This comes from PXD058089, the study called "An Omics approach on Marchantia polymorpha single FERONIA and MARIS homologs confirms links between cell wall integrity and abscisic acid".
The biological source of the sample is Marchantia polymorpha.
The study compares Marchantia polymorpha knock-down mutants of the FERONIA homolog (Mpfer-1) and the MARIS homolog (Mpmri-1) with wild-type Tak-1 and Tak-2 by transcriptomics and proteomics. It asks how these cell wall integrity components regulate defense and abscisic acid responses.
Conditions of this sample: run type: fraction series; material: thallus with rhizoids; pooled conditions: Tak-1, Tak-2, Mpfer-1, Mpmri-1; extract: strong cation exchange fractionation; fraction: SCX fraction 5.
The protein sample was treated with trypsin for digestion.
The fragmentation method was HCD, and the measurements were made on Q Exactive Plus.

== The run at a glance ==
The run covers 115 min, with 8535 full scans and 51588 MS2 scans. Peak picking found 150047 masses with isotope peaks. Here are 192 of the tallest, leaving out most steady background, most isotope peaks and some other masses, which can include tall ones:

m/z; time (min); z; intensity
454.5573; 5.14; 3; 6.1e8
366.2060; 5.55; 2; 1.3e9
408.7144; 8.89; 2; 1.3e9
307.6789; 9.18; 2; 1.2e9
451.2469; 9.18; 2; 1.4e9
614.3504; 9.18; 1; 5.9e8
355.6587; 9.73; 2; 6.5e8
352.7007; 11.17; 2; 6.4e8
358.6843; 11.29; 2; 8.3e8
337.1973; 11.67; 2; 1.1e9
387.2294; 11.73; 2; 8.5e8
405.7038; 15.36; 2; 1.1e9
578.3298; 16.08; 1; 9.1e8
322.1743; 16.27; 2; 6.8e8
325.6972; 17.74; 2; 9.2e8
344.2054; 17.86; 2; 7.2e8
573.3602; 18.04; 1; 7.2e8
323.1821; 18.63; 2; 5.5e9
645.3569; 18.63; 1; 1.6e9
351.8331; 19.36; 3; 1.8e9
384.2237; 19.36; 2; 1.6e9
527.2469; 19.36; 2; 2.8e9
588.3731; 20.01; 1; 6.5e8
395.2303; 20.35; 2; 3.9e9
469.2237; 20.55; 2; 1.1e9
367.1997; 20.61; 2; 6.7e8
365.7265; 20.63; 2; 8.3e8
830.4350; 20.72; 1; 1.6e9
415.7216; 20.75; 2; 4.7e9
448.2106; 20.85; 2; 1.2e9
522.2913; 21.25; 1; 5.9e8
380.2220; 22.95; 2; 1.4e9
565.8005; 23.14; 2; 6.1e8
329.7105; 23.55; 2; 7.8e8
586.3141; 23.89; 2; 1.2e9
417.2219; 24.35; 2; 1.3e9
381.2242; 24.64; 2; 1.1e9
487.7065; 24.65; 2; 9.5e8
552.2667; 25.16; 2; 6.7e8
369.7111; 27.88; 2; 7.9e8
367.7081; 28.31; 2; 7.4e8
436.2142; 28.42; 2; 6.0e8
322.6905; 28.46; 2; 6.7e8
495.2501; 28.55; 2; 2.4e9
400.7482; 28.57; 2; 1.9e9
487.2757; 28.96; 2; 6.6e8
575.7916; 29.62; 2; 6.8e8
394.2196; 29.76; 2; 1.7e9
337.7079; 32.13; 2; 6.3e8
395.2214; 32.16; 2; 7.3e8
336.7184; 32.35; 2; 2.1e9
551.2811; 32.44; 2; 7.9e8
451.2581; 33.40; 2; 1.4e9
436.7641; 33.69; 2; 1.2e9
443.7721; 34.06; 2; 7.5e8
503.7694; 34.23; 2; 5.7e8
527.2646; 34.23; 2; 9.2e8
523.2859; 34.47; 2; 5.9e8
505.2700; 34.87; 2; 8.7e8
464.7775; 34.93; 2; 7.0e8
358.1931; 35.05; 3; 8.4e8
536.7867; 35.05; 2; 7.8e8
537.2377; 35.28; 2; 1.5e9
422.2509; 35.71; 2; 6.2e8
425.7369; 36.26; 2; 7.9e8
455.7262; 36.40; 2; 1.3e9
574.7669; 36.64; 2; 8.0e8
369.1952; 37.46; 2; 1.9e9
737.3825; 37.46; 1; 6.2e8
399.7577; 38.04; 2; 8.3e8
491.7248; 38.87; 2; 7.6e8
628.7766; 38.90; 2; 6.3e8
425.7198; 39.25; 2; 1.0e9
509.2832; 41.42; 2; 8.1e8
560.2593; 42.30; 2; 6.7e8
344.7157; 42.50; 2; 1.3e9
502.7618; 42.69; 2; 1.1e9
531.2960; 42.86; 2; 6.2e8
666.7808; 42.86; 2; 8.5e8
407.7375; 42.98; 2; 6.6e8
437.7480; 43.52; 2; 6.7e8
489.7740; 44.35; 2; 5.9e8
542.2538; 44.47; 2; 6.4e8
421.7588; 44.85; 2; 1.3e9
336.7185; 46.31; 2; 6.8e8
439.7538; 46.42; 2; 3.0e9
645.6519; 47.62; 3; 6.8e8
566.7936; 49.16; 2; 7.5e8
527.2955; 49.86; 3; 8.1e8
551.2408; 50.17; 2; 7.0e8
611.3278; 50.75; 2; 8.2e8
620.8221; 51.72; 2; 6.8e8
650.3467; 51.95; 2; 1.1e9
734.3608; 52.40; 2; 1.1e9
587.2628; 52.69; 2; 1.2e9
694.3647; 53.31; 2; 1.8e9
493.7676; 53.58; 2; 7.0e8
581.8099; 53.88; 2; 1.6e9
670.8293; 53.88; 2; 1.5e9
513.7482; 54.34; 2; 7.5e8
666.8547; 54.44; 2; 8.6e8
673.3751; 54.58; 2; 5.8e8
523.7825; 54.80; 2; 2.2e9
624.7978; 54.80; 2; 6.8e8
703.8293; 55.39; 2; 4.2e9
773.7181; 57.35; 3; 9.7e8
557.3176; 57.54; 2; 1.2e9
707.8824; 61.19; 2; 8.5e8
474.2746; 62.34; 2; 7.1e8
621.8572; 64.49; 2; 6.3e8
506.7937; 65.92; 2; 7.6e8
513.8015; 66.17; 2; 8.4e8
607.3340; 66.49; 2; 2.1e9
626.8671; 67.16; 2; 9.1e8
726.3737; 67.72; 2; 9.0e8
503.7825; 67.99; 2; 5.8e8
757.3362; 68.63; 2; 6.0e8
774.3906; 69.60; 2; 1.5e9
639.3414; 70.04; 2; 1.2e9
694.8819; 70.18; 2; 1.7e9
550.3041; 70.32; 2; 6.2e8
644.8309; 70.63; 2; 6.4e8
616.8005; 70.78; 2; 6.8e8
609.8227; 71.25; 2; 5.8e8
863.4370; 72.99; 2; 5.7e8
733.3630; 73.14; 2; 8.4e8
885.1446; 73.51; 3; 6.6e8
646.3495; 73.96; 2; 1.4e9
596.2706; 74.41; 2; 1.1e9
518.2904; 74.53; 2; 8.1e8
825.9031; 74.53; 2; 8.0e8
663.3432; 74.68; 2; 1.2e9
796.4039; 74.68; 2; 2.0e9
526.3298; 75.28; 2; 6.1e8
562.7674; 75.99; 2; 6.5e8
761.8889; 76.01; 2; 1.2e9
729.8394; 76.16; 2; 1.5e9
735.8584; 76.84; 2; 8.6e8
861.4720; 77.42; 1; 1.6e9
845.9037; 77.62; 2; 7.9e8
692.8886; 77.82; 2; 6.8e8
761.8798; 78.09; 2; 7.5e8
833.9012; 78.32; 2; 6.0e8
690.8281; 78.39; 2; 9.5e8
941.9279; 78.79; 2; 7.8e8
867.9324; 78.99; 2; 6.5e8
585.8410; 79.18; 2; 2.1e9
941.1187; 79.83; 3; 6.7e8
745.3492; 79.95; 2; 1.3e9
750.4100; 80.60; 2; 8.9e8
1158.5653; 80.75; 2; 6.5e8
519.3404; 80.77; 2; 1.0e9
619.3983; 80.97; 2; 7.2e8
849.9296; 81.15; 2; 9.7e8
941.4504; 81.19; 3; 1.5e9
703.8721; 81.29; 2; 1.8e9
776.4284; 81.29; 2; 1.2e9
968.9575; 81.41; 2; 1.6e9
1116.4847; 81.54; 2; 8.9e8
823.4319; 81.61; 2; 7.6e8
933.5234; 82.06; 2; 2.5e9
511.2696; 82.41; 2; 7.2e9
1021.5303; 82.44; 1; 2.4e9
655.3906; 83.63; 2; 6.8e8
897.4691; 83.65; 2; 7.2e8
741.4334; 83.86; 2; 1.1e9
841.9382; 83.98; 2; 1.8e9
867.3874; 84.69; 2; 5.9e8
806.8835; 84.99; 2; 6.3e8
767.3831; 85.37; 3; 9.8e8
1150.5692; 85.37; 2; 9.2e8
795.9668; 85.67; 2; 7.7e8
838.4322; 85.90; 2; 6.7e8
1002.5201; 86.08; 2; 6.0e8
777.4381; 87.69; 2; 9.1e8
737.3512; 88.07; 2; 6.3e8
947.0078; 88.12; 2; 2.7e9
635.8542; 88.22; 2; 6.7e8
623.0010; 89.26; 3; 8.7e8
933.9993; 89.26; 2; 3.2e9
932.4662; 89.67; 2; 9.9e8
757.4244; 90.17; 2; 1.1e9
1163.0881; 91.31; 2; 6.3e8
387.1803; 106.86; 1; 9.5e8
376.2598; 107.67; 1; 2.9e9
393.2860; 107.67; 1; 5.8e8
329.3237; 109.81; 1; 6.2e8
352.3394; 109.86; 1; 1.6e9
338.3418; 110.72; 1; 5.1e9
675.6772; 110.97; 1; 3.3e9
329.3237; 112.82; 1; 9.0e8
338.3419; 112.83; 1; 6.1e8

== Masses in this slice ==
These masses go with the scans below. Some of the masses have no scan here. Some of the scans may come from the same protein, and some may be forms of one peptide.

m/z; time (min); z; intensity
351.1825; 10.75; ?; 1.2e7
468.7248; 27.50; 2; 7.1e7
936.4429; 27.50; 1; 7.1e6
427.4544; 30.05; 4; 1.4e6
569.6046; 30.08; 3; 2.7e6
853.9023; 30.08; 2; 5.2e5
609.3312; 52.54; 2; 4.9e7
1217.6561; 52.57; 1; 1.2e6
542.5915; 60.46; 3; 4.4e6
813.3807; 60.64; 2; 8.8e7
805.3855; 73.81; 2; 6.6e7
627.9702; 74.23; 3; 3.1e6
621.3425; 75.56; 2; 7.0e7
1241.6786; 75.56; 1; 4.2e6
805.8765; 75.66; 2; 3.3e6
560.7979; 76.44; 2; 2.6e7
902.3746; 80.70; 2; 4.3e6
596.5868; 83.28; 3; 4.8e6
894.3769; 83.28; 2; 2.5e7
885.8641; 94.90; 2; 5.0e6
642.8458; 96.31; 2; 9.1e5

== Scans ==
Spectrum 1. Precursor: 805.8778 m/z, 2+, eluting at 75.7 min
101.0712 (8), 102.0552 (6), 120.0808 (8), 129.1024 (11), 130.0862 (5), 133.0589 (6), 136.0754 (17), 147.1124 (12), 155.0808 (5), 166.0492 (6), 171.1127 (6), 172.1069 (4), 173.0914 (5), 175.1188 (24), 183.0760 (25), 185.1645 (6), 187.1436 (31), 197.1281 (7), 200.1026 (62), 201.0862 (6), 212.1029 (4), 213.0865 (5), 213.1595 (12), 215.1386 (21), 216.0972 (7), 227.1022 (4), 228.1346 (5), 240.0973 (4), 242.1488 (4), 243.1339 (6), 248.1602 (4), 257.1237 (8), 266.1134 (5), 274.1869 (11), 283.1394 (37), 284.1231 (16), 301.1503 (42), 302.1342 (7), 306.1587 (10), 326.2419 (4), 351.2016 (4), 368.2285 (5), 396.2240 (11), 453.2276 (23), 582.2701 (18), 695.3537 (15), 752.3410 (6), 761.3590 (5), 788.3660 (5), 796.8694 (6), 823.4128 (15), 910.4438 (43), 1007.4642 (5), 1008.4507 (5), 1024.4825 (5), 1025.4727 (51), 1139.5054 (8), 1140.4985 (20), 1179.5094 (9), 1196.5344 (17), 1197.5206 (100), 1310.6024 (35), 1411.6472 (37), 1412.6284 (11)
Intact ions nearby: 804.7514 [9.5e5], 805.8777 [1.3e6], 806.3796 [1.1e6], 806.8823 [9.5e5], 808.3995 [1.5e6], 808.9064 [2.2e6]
Candidate sequences:
1) AQTLGDN[+0.9840]SQLEFMR 0.99
Assignments: 101.07 [imm(Q)], 102.06 [imm(E)], 120.08 [imm(F)], 171.11 [internal LG], 172.11 [a2], 175.12 [y1], 183.08 [b2-NH3], 187.14 [internal TL-CO], 197.13 [internal TL-H2O], 200.10 [b2], 215.14 [internal TL], 216.10 [internal SQ], 242.15 [internal QL], 243.13 [internal LE], 283.14 [b3-H2O], 284.12 [b3-NH3], 301.15 [b3], 306.16 [y2], 396.22 [b4-H2O], 453.23 [y3], 582.27 [y4], 695.35 [y5], 761.36 [y13-H2O²⁺], 796.87 [p-H2O²⁺], 823.41 [y6], 910.44 [y7], 1007.46 [y8-H2O], 1008.45 [y8-NH3], 1025.47 [y8], 1140.50 [y9], 1179.51 [y10-H2O], 1197.52 [y10], 1310.60 [y11], 1411.65 [y12]

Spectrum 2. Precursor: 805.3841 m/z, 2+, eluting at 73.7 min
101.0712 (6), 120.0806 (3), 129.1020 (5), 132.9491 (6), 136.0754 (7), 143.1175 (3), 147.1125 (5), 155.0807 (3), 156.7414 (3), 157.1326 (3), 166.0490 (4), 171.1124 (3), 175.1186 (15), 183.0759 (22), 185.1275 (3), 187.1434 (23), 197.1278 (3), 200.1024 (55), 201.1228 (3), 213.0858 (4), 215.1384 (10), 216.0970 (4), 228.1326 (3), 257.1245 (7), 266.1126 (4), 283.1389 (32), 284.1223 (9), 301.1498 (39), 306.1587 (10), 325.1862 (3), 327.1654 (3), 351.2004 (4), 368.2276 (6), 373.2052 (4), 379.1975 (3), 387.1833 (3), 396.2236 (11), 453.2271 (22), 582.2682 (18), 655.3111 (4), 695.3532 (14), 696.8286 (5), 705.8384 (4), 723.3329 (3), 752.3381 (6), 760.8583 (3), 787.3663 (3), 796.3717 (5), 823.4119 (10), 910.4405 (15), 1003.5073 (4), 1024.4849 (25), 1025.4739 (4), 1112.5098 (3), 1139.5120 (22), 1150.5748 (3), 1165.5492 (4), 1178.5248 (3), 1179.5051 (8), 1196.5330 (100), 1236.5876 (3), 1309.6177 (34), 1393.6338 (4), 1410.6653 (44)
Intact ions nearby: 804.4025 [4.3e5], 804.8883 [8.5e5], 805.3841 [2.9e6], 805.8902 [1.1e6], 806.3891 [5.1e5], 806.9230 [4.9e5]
Against scan 1, this peptide measures about 0.99 Da lighter. The peaks in common include that scan's b3, y1, y2, y3, y4, y5, y6 and y7. Shifted by that mass: that scan's y8 to 1024.48, y9 to 1139.51, y10 to 1196.53, y11 to 1309.62, y12 to 1410.67.
Candidate sequences:
1) AQTLGDNSQLEFMR 0.99
Assignments: 101.07 [imm(Q)], 120.08 [imm(F)], 143.12 [internal LG-CO], 171.11 [internal LG], 175.12 [y1], 183.08 [b2-NH3], 187.14 [internal TL-CO], 197.13 [internal TL-H2O], 200.10 [b2], 215.14 [internal TL], 216.10 [internal SQ], 283.14 [b3-H2O], 284.12 [b3-NH3], 301.15 [b3], 306.16 [y2], 387.18 [internal TLGD], 396.22 [b4-H2O], 453.23 [y3], 582.27 [y4], 655.31 [y11²⁺], 695.35 [y5], 696.83 [y12-H2O²⁺], 705.84 [y12²⁺], 760.86 [y13-H2O²⁺], 796.37 [p-H2O²⁺], 823.41 [y6], 910.44 [y7], 1024.48 [y8], 1139.51 [y9], 1178.52 [y10-H2O], 1179.51 [y10-NH3], 1196.53 [y10], 1309.62 [y11], 1393.63 [y12-NH3], 1410.67 [y12]

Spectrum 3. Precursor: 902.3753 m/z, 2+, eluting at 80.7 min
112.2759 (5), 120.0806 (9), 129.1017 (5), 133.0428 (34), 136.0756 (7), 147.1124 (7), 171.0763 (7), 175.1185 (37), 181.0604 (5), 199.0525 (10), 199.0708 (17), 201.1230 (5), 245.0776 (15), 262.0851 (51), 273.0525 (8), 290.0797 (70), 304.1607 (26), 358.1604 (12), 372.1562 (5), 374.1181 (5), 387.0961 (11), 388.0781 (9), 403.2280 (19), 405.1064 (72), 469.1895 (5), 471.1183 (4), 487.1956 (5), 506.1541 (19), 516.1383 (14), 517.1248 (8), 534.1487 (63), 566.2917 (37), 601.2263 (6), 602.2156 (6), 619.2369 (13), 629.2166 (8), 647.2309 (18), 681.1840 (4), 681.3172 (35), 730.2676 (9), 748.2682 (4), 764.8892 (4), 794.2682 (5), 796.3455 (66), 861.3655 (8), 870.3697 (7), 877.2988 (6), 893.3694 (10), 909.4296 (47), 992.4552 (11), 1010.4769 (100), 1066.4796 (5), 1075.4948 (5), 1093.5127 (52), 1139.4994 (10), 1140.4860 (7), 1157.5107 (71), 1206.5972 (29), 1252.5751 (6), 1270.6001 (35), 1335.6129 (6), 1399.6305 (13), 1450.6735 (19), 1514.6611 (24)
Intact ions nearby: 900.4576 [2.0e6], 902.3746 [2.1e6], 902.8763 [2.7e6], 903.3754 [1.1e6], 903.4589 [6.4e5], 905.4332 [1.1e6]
Candidate sequences:
1) C[+57.0215]EDELM[+15.9949]TLDDYVER 0.99
Assignments: 133.04 [a1], 136.08 [imm(Y)], 175.12 [y1], 245.08 [internal ED], 262.09 [a2], 290.08 [b2], 304.16 [y2], 358.16 [internal DEL], 374.12 [internal EDE], 387.10 [b3-H2O], 403.23 [y3], 405.11 [b3], 506.15 [a4], 516.14 [b4-H2O], 534.15 [b4], 566.29 [y4], 619.24 [a5], 629.22 [b5-H2O], 647.23 [b5], 681.32 [y5], 730.27 [b6-CH4SO], 794.27 [b6], 796.35 [y6], 870.37 [p-CH4SO²⁺], 877.30 [b7-H2O], 893.37 [p-H2O²⁺], 909.43 [y7], 1010.48 [y8], 1093.51 [y9-CH4SO], 1139.50 [y9-H2O], 1140.49 [y9-NH3], 1157.51 [y9], 1206.60 [y10-CH4SO], 1252.58 [y10-H2O], 1270.60 [y10], 1399.63 [y11], 1450.67 [y12-CH4SO], 1514.66 [y12]

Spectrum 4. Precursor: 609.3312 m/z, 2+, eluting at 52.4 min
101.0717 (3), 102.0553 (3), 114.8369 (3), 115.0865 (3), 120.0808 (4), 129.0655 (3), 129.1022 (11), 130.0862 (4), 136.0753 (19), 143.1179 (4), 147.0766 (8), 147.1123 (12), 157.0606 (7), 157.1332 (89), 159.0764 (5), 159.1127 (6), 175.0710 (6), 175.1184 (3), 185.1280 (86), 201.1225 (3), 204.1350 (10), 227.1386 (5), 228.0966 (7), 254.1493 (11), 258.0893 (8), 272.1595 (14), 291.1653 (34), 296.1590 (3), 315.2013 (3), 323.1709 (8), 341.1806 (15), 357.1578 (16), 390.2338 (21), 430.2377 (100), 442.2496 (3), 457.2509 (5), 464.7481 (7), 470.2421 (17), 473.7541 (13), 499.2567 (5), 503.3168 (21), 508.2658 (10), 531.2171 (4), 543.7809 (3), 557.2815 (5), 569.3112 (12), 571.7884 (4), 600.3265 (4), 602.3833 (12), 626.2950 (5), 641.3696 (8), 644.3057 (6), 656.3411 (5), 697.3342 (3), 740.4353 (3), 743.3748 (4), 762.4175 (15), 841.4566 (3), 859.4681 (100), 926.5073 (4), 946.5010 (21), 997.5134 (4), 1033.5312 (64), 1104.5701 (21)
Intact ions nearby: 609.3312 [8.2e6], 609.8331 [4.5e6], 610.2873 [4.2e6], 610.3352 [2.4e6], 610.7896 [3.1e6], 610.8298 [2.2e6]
Candidate sequences:
1) LASSPC[+57.0215]VLVSGK 0.99
Assignments: 129.10 [y1-H2O], 130.09 [y1-NH3], 147.08 [internal SS-CO], 147.11 [y1], 157.06 [internal SS-H2O], 157.13 [a2], 159.08 [internal AS], 175.07 [internal SS], 185.13 [b2], 204.14 [y2], 254.15 [b3-H2O], 258.09 [internal PC[+57.0215]], 272.16 [b3], 291.17 [y3], 341.18 [b4-H2O], 357.16 [internal PC[+57.0215]V], 390.23 [y4], 430.24 [y8²⁺], 464.75 [y9-H2O²⁺], 470.24 [internal PC[+57.0215]VL], 473.75 [y9²⁺], 503.32 [y5], 508.27 [y10-H2O²⁺], 543.78 [y11-H2O²⁺], 569.31 [internal PC[+57.0215]VLV], 600.33 [p-H2O²⁺], 602.38 [y6], 656.34 [internal PC[+57.0215]VLVS], 697.33 [b7-H2O], 762.42 [y7], 841.46 [y8-H2O], 859.47 [y8], 946.50 [y9], 1033.53 [y10], 1104.57 [y11]

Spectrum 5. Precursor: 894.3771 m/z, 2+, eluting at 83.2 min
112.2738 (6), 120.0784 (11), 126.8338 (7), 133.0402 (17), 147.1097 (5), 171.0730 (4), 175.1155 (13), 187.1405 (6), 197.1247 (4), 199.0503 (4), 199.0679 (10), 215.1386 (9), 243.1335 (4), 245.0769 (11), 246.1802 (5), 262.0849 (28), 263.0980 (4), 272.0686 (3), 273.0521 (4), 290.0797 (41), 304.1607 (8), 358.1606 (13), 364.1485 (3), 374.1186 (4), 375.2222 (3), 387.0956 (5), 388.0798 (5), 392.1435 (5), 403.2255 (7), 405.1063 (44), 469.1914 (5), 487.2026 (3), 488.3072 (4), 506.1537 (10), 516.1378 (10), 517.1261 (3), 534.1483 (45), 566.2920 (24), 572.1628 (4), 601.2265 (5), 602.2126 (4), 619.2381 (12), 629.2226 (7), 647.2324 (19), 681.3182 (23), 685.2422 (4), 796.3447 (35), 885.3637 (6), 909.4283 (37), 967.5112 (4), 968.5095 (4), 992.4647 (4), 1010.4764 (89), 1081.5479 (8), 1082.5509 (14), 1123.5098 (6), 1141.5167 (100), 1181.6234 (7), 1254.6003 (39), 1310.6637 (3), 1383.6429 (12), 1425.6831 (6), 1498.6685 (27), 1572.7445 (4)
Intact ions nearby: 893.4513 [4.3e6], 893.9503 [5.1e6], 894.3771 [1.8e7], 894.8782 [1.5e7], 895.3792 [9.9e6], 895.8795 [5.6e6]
Compared with scan 3, the neutral mass is about 16.00 Da lighter. Recurring here: that scan's b5, y2, y3, y4, y5, y6, y7 and y8. Moved by the same mass: scan 3's y9 to 1141.52, y10 to 1254.60, y11 to 1383.64, y12 to 1498.67.
Candidate sequences:
1) C[+57.0215]EDELMTLDDYVER 0.99
Assignments: 243.13 [internal EL], 245.08 [internal ED], 262.08 [a2], 272.07 [b2-H2O], 290.08 [b2], 304.16 [y2], 358.16 [internal DEL], 374.12 [internal EDE], 387.10 [b3-H2O], 403.23 [y3], 405.11 [b3], 487.20 [internal EDEL], 506.15 [a4], 516.14 [b4-H2O], 534.15 [b4], 566.29 [y4], 619.24 [a5], 629.22 [b5-H2O], 647.23 [b5], 681.32 [y5], 796.34 [y6], 885.36 [p-H2O²⁺], 909.43 [y7], 992.46 [y8-H2O], 1010.48 [y8], 1123.51 [y9-H2O], 1141.52 [y9], 1254.60 [y10], 1383.64 [y11], 1498.67 [y12]
Further peaks fit a co-eluting peptide: LTFDEVNSQTYLEVK, 2+, precursor 893.45. Ions: 215.14 [b2], 246.18 [y2], 375.22 [y3], 488.31 [y4], 967.51 [y8], 1081.55 [y9]

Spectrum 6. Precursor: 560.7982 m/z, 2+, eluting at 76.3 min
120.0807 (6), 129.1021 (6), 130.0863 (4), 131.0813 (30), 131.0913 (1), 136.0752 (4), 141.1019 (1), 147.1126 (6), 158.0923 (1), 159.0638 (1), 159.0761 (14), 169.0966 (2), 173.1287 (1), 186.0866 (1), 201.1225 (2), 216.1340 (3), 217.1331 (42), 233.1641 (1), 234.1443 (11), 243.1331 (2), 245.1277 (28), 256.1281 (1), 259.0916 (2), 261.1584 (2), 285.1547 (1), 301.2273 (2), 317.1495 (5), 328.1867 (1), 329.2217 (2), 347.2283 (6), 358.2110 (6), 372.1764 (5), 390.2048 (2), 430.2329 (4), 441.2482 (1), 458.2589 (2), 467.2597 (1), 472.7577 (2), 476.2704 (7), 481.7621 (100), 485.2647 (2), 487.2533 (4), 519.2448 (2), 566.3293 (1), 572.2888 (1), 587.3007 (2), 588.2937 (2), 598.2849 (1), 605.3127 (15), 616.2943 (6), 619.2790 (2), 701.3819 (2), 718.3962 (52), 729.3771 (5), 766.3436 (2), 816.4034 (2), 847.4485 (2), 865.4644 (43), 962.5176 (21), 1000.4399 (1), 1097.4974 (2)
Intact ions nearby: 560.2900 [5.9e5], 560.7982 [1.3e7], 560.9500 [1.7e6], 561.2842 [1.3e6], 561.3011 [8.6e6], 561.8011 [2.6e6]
Candidate sequences:
1) SAPFLEELSK 0.99
Assignments: 120.08 [imm(F)], 129.10 [y1-H2O], 130.09 [y1-NH3], 131.08 [a2], 141.10 [internal AP-CO], 147.11 [y1], 159.08 [b2], 169.10 [internal AP], 173.13 [internal LS-CO], 201.12 [internal LS], 216.13 [y2-H2O], 217.13 [internal PF-CO], 233.16 [internal FL-CO], 234.14 [y2], 243.13 [internal LE], 245.13 [internal PF], 256.13 [b3], 259.09 [internal EE], 261.16 [internal FL], 347.23 [y3], 358.21 [internal PFL], 372.18 [internal LEE], 390.20 [internal FLE], 458.26 [y4-H2O], 472.76 [y8-H2O²⁺], 476.27 [y4], 481.76 [y8²⁺], 487.25 [internal PFLE], 519.24 [internal FLEE], 587.30 [y5-H2O], 605.31 [y5], 616.29 [internal PFLEE], 718.40 [y6], 729.38 [internal PFLEEL], 847.45 [y7-H2O], 865.46 [y7], 962.52 [y8]

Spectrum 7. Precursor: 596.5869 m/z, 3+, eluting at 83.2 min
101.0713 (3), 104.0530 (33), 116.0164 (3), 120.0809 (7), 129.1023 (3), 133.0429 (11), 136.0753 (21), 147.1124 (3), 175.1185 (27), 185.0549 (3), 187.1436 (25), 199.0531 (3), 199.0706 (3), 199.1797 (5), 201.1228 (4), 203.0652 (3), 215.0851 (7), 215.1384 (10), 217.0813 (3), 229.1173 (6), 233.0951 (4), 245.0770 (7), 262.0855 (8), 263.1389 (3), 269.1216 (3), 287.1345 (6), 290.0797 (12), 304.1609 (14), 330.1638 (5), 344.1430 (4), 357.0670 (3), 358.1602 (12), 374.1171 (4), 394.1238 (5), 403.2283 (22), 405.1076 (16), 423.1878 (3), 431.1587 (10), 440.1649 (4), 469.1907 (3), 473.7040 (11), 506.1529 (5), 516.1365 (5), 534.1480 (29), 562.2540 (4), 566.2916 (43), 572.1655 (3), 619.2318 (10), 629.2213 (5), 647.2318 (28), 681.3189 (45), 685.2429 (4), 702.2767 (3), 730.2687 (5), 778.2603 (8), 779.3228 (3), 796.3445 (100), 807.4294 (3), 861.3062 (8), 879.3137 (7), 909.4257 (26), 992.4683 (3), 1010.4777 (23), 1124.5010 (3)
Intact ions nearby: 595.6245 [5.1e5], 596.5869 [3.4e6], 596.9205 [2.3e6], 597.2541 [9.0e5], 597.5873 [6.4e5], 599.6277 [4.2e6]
The same neutral mass as scan 5, at another charge and at about the same time. The peaks in common include that scan's b5, y2, y3, y4, y5, y6, y7 and y8.
Candidate sequences:
1) C[+57.0215]EDELMTLDDYVER 0.99
Assignments: 104.05 [imm(M)], 133.04 [a1], 136.08 [imm(Y)], 175.12 [y1], 187.14 [internal TL-CO], 201.12 [internal LD-CO], 215.09 [internal MT-H2O], 215.14 [internal TL], 217.08 [internal ED-CO], 229.12 [internal LD], 233.10 [internal MT], 245.08 [internal ED], 262.09 [a2], 263.14 [internal YV], 287.13 [y2-NH3], 290.08 [b2], 304.16 [y2], 330.16 [internal TLD], 344.14 [internal LDD], 358.16 [internal DEL], 374.12 [internal EDE], 394.12 [internal DDY], 403.23 [y3], 405.11 [b3], 506.15 [a4], 516.14 [b4-H2O], 534.15 [b4], 562.25 [y9-H2O²⁺], 566.29 [y4], 629.22 [b5-H2O], 647.23 [b5], 681.32 [y5], 779.32 [y6-NH3], 796.34 [y6], 861.31 [b7-H2O], 879.31 [b7], 909.43 [y7], 992.47 [y8-H2O], 1010.48 [y8]

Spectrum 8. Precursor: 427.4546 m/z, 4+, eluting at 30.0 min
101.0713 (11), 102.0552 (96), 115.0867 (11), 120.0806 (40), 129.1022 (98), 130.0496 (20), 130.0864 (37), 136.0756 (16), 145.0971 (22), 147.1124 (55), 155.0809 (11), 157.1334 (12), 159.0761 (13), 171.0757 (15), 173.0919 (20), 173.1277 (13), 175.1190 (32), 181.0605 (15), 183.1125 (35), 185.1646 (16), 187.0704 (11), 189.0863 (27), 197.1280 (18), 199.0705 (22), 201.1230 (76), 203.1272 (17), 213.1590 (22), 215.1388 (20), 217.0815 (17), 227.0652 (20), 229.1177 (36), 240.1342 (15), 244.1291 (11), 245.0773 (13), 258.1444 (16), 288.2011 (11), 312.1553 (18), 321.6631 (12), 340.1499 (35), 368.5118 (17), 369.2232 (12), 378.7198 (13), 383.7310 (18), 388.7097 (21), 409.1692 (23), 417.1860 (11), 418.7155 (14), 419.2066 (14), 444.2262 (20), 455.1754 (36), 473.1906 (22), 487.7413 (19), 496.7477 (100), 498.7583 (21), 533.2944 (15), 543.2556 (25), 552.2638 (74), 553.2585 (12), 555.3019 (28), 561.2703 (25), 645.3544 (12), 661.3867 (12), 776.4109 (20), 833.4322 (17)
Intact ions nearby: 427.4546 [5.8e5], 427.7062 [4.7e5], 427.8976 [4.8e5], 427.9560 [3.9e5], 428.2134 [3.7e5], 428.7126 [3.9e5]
Candidate sequences:
1) EDLDLESEDKEKEK 0.99
Assignments: 102.06 [a1], 129.10 [y1-H2O], 130.09 [y1-NH3], 147.11 [y1], 201.12 [internal DL-CO], 217.08 [a2], 227.07 [b2-H2O], 229.12 [internal DL], 244.13 [internal DK], 245.08 [b2], 258.14 [y2-H2O], 340.15 [b3-H2O], 388.71 [y6²⁺], 444.23 [y7-H2O²⁺], 455.18 [b4-H2O], 473.19 [b4], 487.74 [y8-H2O²⁺], 496.75 [y8²⁺], 533.29 [y4], 552.26 [y9-H2O²⁺], 561.27 [y9²⁺], 661.39 [y5], 776.41 [y6]

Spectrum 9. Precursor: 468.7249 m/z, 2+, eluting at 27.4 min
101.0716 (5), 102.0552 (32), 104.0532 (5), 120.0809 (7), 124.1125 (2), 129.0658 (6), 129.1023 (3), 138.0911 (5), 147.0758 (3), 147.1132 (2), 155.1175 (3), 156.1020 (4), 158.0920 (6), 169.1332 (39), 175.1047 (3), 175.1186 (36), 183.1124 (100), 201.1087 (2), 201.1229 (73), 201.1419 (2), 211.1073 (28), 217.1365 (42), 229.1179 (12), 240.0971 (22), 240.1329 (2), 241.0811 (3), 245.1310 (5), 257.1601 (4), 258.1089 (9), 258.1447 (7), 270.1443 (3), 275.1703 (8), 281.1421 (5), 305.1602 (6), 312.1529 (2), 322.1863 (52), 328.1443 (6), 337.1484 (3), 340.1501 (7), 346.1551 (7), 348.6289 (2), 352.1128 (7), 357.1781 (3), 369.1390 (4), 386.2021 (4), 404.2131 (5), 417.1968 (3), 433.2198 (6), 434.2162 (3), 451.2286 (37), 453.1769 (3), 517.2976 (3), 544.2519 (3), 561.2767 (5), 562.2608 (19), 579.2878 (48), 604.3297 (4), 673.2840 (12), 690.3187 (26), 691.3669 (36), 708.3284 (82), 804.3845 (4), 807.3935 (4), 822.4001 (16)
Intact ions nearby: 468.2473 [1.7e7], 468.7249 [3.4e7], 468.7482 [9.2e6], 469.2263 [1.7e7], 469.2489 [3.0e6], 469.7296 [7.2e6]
Candidate sequences:
1) EVEQEFR 0.99
Assignments: 101.07 [imm(Q)], 102.06 [a1], 120.08 [imm(F)], 158.09 [y1-NH3], 175.12 [y1], 201.12 [a2], 211.11 [b2-H2O], 229.12 [b2], 240.10 [internal EQ-H2O], 258.11 [internal EQ], 281.14 [y4-H2O²⁺], 305.16 [y2-NH3], 322.19 [y2], 340.15 [b3-H2O], 346.16 [y5-NH3²⁺], 357.18 [internal VEQ], 433.22 [y3-H2O], 451.23 [y3], 561.28 [y4-H2O], 562.26 [y4-NH3], 579.29 [y4], 690.32 [y5-H2O], 708.33 [y5], 807.39 [y6]
Further peaks fit a co-eluting peptide: IMSSIEQK, 2+, precursor 468.25. Ions: 147.11 [y1], 245.13 [b2], 275.17 [y2], 404.21 [y3], 517.30 [y4], 604.33 [y5], 822.40 [y7]

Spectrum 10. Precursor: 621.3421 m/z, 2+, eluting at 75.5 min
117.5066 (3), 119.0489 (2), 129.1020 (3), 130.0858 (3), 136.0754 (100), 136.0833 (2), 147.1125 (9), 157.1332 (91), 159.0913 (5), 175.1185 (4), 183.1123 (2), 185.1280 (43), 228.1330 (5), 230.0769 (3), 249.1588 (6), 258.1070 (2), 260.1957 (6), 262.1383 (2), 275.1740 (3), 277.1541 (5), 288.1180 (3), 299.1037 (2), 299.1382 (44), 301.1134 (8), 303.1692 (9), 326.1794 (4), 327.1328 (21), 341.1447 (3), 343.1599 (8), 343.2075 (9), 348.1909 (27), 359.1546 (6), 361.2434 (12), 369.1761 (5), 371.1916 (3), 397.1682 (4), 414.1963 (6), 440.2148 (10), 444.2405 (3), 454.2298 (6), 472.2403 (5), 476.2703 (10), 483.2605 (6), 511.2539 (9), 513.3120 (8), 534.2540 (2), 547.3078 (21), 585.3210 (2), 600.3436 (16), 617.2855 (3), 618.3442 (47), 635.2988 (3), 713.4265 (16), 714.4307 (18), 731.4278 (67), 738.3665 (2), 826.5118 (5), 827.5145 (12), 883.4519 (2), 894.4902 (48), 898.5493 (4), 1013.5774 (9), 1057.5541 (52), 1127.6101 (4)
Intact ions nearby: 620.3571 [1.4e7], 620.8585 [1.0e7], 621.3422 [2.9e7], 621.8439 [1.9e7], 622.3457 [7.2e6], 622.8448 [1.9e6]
Candidate sequences:
1) AIYYLAADTIK 0.99
Assignments: 129.10 [y1-H2O], 130.09 [y1-NH3], 136.08 [imm(Y)], 147.11 [y1], 157.13 [a2], 185.13 [b2], 249.16 [internal IY-CO], 258.11 [internal AAD], 260.20 [y2], 277.15 [internal IY], 288.12 [internal ADT], 299.14 [internal YY-CO], 327.13 [internal YY], 348.19 [b3], 359.15 [internal AADT], 361.24 [y3], 371.19 [internal LAAD], 440.21 [internal IYY], 476.27 [y4], 483.26 [a4], 511.25 [b4], 547.31 [y5], 618.34 [y6], 731.43 [y7], 894.49 [y8], 1057.55 [y9]
Further peaks fit a co-eluting peptide: INDALLSGIPAR, 2+, precursor 620.36. Ions: 175.12 [y1], 228.13 [b2], 343.16 [b3], 343.21 [y3], 414.20 [b4], 513.31 [y5], 600.34 [y6], 713.43 [y7], 826.51 [y8]

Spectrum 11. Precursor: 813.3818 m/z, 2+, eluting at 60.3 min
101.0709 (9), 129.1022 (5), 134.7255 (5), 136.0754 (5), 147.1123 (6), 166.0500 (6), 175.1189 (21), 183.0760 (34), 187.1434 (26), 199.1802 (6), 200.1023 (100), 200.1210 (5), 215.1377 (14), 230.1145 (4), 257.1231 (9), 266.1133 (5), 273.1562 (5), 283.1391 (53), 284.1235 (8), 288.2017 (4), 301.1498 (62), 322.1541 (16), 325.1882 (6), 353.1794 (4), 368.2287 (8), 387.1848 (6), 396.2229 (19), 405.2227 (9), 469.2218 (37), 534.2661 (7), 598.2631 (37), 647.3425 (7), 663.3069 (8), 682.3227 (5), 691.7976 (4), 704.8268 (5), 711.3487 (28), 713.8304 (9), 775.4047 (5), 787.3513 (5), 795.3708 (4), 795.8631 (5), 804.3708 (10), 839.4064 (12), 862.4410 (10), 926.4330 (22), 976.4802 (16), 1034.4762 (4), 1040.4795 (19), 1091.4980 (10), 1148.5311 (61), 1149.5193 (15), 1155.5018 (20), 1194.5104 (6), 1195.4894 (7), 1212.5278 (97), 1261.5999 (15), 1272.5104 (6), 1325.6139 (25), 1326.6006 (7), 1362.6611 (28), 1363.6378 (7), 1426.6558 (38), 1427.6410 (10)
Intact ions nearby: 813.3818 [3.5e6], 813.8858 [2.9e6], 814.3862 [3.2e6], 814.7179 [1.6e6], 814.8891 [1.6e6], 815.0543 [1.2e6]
Relative to scan 2, this peptide measures about 16.00 Da heavier. Shared peaks include scan 2's b2, b3 and y1. Moved by the same mass: that scan's y2 to 322.15, y3 to 469.22, y4 to 598.26, y5 to 711.35, y6 to 839.41.
Candidate sequences:
1) AQTLGDNSQLEFM[+15.9949]R 0.99
Assignments: 101.07 [imm(Q)], 175.12 [y1], 183.08 [b2-NH3], 187.14 [internal TL-CO], 200.10 [b2], 215.14 [internal TL], 230.11 [internal QT], 273.16 [a3], 283.14 [b3-H2O], 284.12 [b3-NH3], 301.15 [b3], 322.15 [y2], 387.18 [internal TLGD], 396.22 [b4-H2O], 405.22 [y3-CH4SO], 469.22 [y3], 534.27 [y4-CH4SO], 598.26 [y4], 663.31 [y11²⁺], 682.32 [b7-H2O], 704.83 [y12-H2O²⁺], 711.35 [y5], 713.83 [y12²⁺], 775.40 [y6-CH4SO], 787.35 [b8], 804.37 [p-H2O²⁺], 839.41 [y6], 862.44 [y7-CH4SO], 926.43 [y7], 976.48 [y8-CH4SO], 1040.48 [y8], 1148.53 [y10-CH4SO], 1155.50 [y9], 1194.51 [y10-H2O], 1195.49 [y10-NH3], 1212.53 [y10], 1325.61 [y11], 1362.66 [y12-CH4SO], 1426.66 [y12]

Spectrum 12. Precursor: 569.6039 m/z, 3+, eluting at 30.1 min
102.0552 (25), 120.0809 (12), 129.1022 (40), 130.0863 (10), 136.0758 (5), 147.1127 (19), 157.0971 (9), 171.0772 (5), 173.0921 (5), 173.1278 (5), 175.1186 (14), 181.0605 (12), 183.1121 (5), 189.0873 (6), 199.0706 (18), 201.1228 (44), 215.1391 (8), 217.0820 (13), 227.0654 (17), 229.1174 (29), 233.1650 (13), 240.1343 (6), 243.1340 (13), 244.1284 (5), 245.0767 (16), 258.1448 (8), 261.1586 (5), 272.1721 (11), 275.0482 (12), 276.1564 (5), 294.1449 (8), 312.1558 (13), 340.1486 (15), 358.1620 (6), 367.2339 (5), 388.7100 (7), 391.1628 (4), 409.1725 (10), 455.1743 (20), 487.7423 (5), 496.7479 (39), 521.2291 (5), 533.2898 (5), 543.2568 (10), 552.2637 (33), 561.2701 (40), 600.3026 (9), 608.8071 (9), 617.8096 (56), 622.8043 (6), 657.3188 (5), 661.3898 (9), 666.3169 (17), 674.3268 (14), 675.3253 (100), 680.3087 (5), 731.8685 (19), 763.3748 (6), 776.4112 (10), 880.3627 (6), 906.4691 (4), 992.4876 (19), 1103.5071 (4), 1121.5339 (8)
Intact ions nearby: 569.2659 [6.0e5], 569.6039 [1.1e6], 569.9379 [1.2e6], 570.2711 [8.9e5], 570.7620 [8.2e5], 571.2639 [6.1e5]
Same neutral mass as scan 8, at another charge and at about the same time. The peaks in common include scan 8's b2, y1, y4, y5, y6, y6²⁺, y8²⁺ and y9²⁺.
Candidate sequences:
1) EDLDLESEDKEKEK 0.99
Assignments: 102.06 [a1], 129.10 [y1-H2O], 130.09 [y1-NH3], 147.11 [y1], 201.12 [internal DL-CO], 215.14 [internal LE-CO], 217.08 [a2], 227.07 [b2-H2O], 229.12 [internal DL], 243.13 [internal LE], 244.13 [internal DK], 245.08 [b2], 258.14 [y2-H2O], 276.16 [y2], 340.15 [b3-H2O], 358.16 [b3], 388.71 [y6²⁺], 455.17 [b4-H2O], 487.74 [y8-H2O²⁺], 496.75 [y8²⁺], 533.29 [y4], 552.26 [y9-H2O²⁺], 561.27 [y9²⁺], 608.81 [y10-H2O²⁺], 617.81 [y10²⁺], 661.39 [y5], 666.32 [y11-H2O²⁺], 675.33 [y11²⁺], 731.87 [y12²⁺], 776.41 [y6], 992.49 [y8], 1103.51 [y9-H2O], 1121.53 [y9]

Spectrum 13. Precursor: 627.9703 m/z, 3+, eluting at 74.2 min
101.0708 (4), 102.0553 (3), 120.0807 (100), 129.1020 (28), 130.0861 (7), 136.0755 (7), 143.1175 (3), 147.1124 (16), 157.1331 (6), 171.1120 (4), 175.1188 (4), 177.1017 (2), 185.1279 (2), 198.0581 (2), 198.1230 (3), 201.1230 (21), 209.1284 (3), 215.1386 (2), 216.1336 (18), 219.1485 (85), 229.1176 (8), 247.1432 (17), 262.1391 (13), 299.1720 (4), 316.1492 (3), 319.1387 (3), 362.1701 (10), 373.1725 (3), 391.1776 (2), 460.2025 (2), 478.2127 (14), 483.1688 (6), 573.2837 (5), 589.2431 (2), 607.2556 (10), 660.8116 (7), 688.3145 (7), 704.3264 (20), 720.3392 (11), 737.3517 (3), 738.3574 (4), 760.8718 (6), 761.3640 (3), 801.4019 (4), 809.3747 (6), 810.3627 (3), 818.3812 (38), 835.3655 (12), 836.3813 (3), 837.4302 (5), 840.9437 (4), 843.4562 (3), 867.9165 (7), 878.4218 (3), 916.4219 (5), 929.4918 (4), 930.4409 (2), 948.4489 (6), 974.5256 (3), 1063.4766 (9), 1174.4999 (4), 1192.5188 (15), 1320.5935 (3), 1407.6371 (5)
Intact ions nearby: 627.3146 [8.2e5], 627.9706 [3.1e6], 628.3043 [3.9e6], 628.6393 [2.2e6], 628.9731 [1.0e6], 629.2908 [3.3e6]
Candidate sequences:
1) FVDISKEDLDLESEDK 0.99
Assignments: 102.06 [imm(E)], 120.08 [imm(F)], 129.10 [y1-H2O], 130.09 [y1-NH3], 147.11 [y1], 198.12 [internal SK-H2O], 201.12 [internal IS], 216.13 [internal SK], 219.15 [a2], 229.12 [internal DI], 247.14 [b2], 262.14 [y2], 316.15 [internal DIS], 362.17 [b3], 373.17 [y3-H2O], 391.18 [y3], 460.20 [y4-H2O], 478.21 [y4], 589.24 [y5-H2O], 607.26 [y5], 660.81 [y11²⁺], 704.33 [y12²⁺], 720.34 [y6], 737.35 [b13-H2O²⁺], 760.87 [y13²⁺], 809.37 [y14-H2O²⁺], 818.38 [y14²⁺], 835.37 [y7], 867.92 [y15²⁺], 930.44 [y8-H2O], 948.45 [y8], 1063.48 [y9], 1174.50 [y10-H2O], 1192.52 [y10], 1407.64 [y12]

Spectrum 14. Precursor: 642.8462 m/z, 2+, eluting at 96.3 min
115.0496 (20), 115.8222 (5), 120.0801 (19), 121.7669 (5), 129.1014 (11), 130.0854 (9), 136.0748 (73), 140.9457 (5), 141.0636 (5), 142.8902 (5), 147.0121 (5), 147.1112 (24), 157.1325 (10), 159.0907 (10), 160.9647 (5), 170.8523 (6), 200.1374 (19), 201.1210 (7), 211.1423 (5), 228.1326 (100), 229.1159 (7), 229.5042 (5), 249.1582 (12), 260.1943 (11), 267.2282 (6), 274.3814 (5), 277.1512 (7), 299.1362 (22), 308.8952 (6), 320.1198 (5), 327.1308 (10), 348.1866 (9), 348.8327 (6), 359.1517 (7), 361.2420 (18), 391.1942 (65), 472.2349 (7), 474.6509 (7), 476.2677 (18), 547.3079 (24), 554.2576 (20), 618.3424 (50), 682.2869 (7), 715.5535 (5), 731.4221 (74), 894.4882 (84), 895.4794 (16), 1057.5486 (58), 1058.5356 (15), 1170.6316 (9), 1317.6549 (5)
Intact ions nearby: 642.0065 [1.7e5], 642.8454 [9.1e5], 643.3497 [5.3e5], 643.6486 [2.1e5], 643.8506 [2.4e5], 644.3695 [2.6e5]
Compared with scan 10, this peptide measures about 43.01 Da heavier. The peaks in common include scan 10's y2, y3, y4, y5, y6, y7, y8 and y9. Moved by the same mass: that scan's b2 to 228.13, b3 to 391.19, b4 to 554.26.
Candidate sequences:
1) [+43.0058]-AIYYLAADTIK 0.90
Assignments: 115.05 [b1], 129.10 [y1-H2O], 130.09 [y1-NH3], 136.07 [imm(Y)], 147.11 [y1], 200.14 [a2], 228.13 [b2], 249.16 [internal IY-CO], 260.19 [y2], 277.15 [internal IY], 299.14 [internal YY-CO], 327.13 [internal YY], 348.19 [internal YLA], 359.15 [internal AADT], 361.24 [y3], 391.19 [b3], 476.27 [y4], 547.31 [y5], 554.26 [b4], 618.34 [y6], 731.42 [y7], 894.49 [y8], 1057.55 [y9], 1170.63 [y10]

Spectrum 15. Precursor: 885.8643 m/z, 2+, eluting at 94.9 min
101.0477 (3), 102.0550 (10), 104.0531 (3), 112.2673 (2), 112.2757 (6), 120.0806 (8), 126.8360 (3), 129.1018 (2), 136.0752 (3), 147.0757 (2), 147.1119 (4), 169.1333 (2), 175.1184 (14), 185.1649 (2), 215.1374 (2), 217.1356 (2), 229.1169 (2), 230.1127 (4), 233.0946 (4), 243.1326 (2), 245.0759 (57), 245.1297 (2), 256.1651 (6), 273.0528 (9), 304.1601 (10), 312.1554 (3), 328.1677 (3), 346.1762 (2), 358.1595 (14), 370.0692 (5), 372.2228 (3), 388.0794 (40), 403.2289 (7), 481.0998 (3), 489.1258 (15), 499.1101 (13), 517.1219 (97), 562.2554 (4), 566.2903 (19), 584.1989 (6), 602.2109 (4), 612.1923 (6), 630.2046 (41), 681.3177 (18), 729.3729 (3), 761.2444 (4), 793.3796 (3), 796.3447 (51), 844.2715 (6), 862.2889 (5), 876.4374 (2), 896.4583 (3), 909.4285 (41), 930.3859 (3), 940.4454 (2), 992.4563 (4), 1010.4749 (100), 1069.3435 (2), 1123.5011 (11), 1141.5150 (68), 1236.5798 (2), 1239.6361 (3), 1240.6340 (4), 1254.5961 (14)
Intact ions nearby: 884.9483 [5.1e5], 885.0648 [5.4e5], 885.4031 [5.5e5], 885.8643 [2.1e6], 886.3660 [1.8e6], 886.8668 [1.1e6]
Against scan 7, the neutral mass is about 17.02 Da lighter. Shared peaks include scan 7's y1, y2, y3, y4, y5, y6, y7 and y8. Shifted by that mass: that scan's b2 to 273.05, b3 to 388.08, b4 to 517.12, b5 to 630.20, b7 to 862.29.
Candidate sequences:
1) C[+39.9949]EDELMTLDDYVER 0.75
Assignments: 102.06 [imm(E)], 104.05 [imm(M)], 136.08 [imm(Y)], 175.12 [y1], 215.14 [internal TL], 217.14 [internal LM-CO], 229.12 [internal LD], 233.09 [internal MT], 243.13 [internal EL], 245.08 [internal ED], 245.13 [internal LM], 273.05 [b2], 304.16 [y2], 328.17 [internal LMT-H2O], 346.18 [internal LMT], 358.16 [internal DEL], 370.07 [b3-H2O], 388.08 [b3], 403.23 [y3], 489.13 [a4], 499.11 [b4-H2O], 517.12 [b4], 562.26 [y9-H2O²⁺], 566.29 [y4], 602.21 [a5], 612.19 [b5-H2O], 630.20 [b5], 681.32 [y5], 761.24 [b6], 796.34 [y6], 862.29 [b7], 909.43 [y7], 992.46 [y8-H2O], 1010.47 [y8], 1123.50 [y9-H2O], 1141.52 [y9], 1236.58 [y10-H2O], 1254.60 [y10]

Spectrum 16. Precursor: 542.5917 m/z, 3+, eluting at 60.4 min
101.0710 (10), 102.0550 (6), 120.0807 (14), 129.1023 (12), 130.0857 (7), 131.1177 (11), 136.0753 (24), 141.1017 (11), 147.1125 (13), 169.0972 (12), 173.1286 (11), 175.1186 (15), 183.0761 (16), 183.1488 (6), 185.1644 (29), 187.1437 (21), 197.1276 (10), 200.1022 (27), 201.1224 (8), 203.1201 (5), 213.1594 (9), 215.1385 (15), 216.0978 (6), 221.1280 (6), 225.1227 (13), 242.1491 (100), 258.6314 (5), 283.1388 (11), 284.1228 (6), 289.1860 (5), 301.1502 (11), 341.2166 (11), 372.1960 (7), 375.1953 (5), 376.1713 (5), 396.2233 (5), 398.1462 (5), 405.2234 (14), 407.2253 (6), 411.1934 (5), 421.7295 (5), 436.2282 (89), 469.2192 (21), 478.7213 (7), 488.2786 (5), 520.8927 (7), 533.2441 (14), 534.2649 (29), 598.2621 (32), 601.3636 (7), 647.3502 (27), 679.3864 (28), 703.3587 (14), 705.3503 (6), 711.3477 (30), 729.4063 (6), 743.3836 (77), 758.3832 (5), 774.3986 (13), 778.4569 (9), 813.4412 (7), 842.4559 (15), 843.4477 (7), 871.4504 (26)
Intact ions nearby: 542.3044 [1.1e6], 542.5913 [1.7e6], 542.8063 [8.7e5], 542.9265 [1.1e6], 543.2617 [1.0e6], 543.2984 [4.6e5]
Same neutral mass as scan 11, at another charge and at about the same time. Shared peaks include scan 11's b2, b3, y1, y3, y4 and y5.
Candidate sequences:
1) AQTLGDNSQLEFM[+15.9949]R 0.90
Assignments: 101.07 [imm(Q)], 102.06 [imm(E)], 120.08 [imm(F)], 175.12 [y1], 183.08 [b2-NH3], 200.10 [b2], 283.14 [b3-H2O], 284.12 [b3-NH3], 301.15 [b3], 396.22 [b4-H2O], 405.22 [y3-CH4SO], 469.22 [y3], 534.26 [y4-CH4SO], 598.26 [y4], 647.35 [y5-CH4SO], 711.35 [y5]

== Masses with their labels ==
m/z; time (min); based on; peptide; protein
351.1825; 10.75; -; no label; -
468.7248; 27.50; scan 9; EVEQEFR; Histidine kinase/HSP90-like ATPase domain-containing protein (A0AAF6BIT8)
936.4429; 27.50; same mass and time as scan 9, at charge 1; EVEQEFR; Histidine kinase/HSP90-like ATPase domain-containing protein (A0AAF6BIT8)
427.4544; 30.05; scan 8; EDLDLESEDKEKEK; Histidine kinase/HSP90-like ATPase domain-containing protein (A0AAF6BIT8)
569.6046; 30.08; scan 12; EDLDLESEDKEKEK; Histidine kinase/HSP90-like ATPase domain-containing protein (A0AAF6BIT8)
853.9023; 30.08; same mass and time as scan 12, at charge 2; EDLDLESEDKEKEK; Histidine kinase/HSP90-like ATPase domain-containing protein (A0AAF6BIT8)
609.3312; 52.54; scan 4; LASSPC[+57.0215]VLVSGK; Histidine kinase/HSP90-like ATPase domain-containing protein (A0AAF6BIT8)
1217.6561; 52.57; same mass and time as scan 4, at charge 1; LASSPC[+57.0215]VLVSGK; Histidine kinase/HSP90-like ATPase domain-containing protein (A0AAF6BIT8)
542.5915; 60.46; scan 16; AQTLGDNSQLEFM[+15.9949]R; Histidine kinase/HSP90-like ATPase domain-containing protein (A0AAF6BIT8)
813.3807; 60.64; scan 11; AQTLGDNSQLEFM[+15.9949]R; Histidine kinase/HSP90-like ATPase domain-containing protein (A0AAF6BIT8)
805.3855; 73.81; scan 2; AQTLGDNSQLEFMR; Histidine kinase/HSP90-like ATPase domain-containing protein (A0AAF6BIT8)
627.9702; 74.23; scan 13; FVDISKEDLDLESEDK; Histidine kinase/HSP90-like ATPase domain-containing protein (A0AAF6BIT8)
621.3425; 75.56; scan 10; AIYYLAADTIK; Histidine kinase/HSP90-like ATPase domain-containing protein (A0AAF6BIT8)
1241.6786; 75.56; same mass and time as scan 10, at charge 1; AIYYLAADTIK; Histidine kinase/HSP90-like ATPase domain-containing protein (A0AAF6BIT8)
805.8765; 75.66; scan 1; AQTLGDN[+0.9840]SQLEFMR; Histidine kinase/HSP90-like ATPase domain-containing protein (A0AAF6BIT8)
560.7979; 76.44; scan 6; SAPFLEELSK; Histidine kinase/HSP90-like ATPase domain-containing protein (A0AAF6BIT8)
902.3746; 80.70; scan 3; C[+57.0215]EDELM[+15.9949]TLDDYVER; Histidine kinase/HSP90-like ATPase domain-containing protein (A0AAF6BIT8)
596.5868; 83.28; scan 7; C[+57.0215]EDELMTLDDYVER; Histidine kinase/HSP90-like ATPase domain-containing protein (A0AAF6BIT8)
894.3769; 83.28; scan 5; C[+57.0215]EDELMTLDDYVER; Histidine kinase/HSP90-like ATPase domain-containing protein (A0AAF6BIT8)
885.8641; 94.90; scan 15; C[+39.9949]EDELMTLDDYVER (uncertain); Histidine kinase/HSP90-like ATPase domain-containing protein (A0AAF6BIT8), if the peptide is right
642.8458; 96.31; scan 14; [+43.0058]-AIYYLAADTIK; Histidine kinase/HSP90-like ATPase domain-containing protein (A0AAF6BIT8)

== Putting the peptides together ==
- Scans 1, 2, 3, 4, 5, 6, 7, 8, 9, 10, 11, 12, 13, 14 and 16: 8 peptides of Histidine kinase/HSP90-like ATPase domain-containing protein (Mp_5g15940, A0AAF6BIT8). These scans cover residues 567-580, 587-597, 601-610, 638-664, 687-698 and 711-724 of its 836 residues. Scan 15 may belong here too.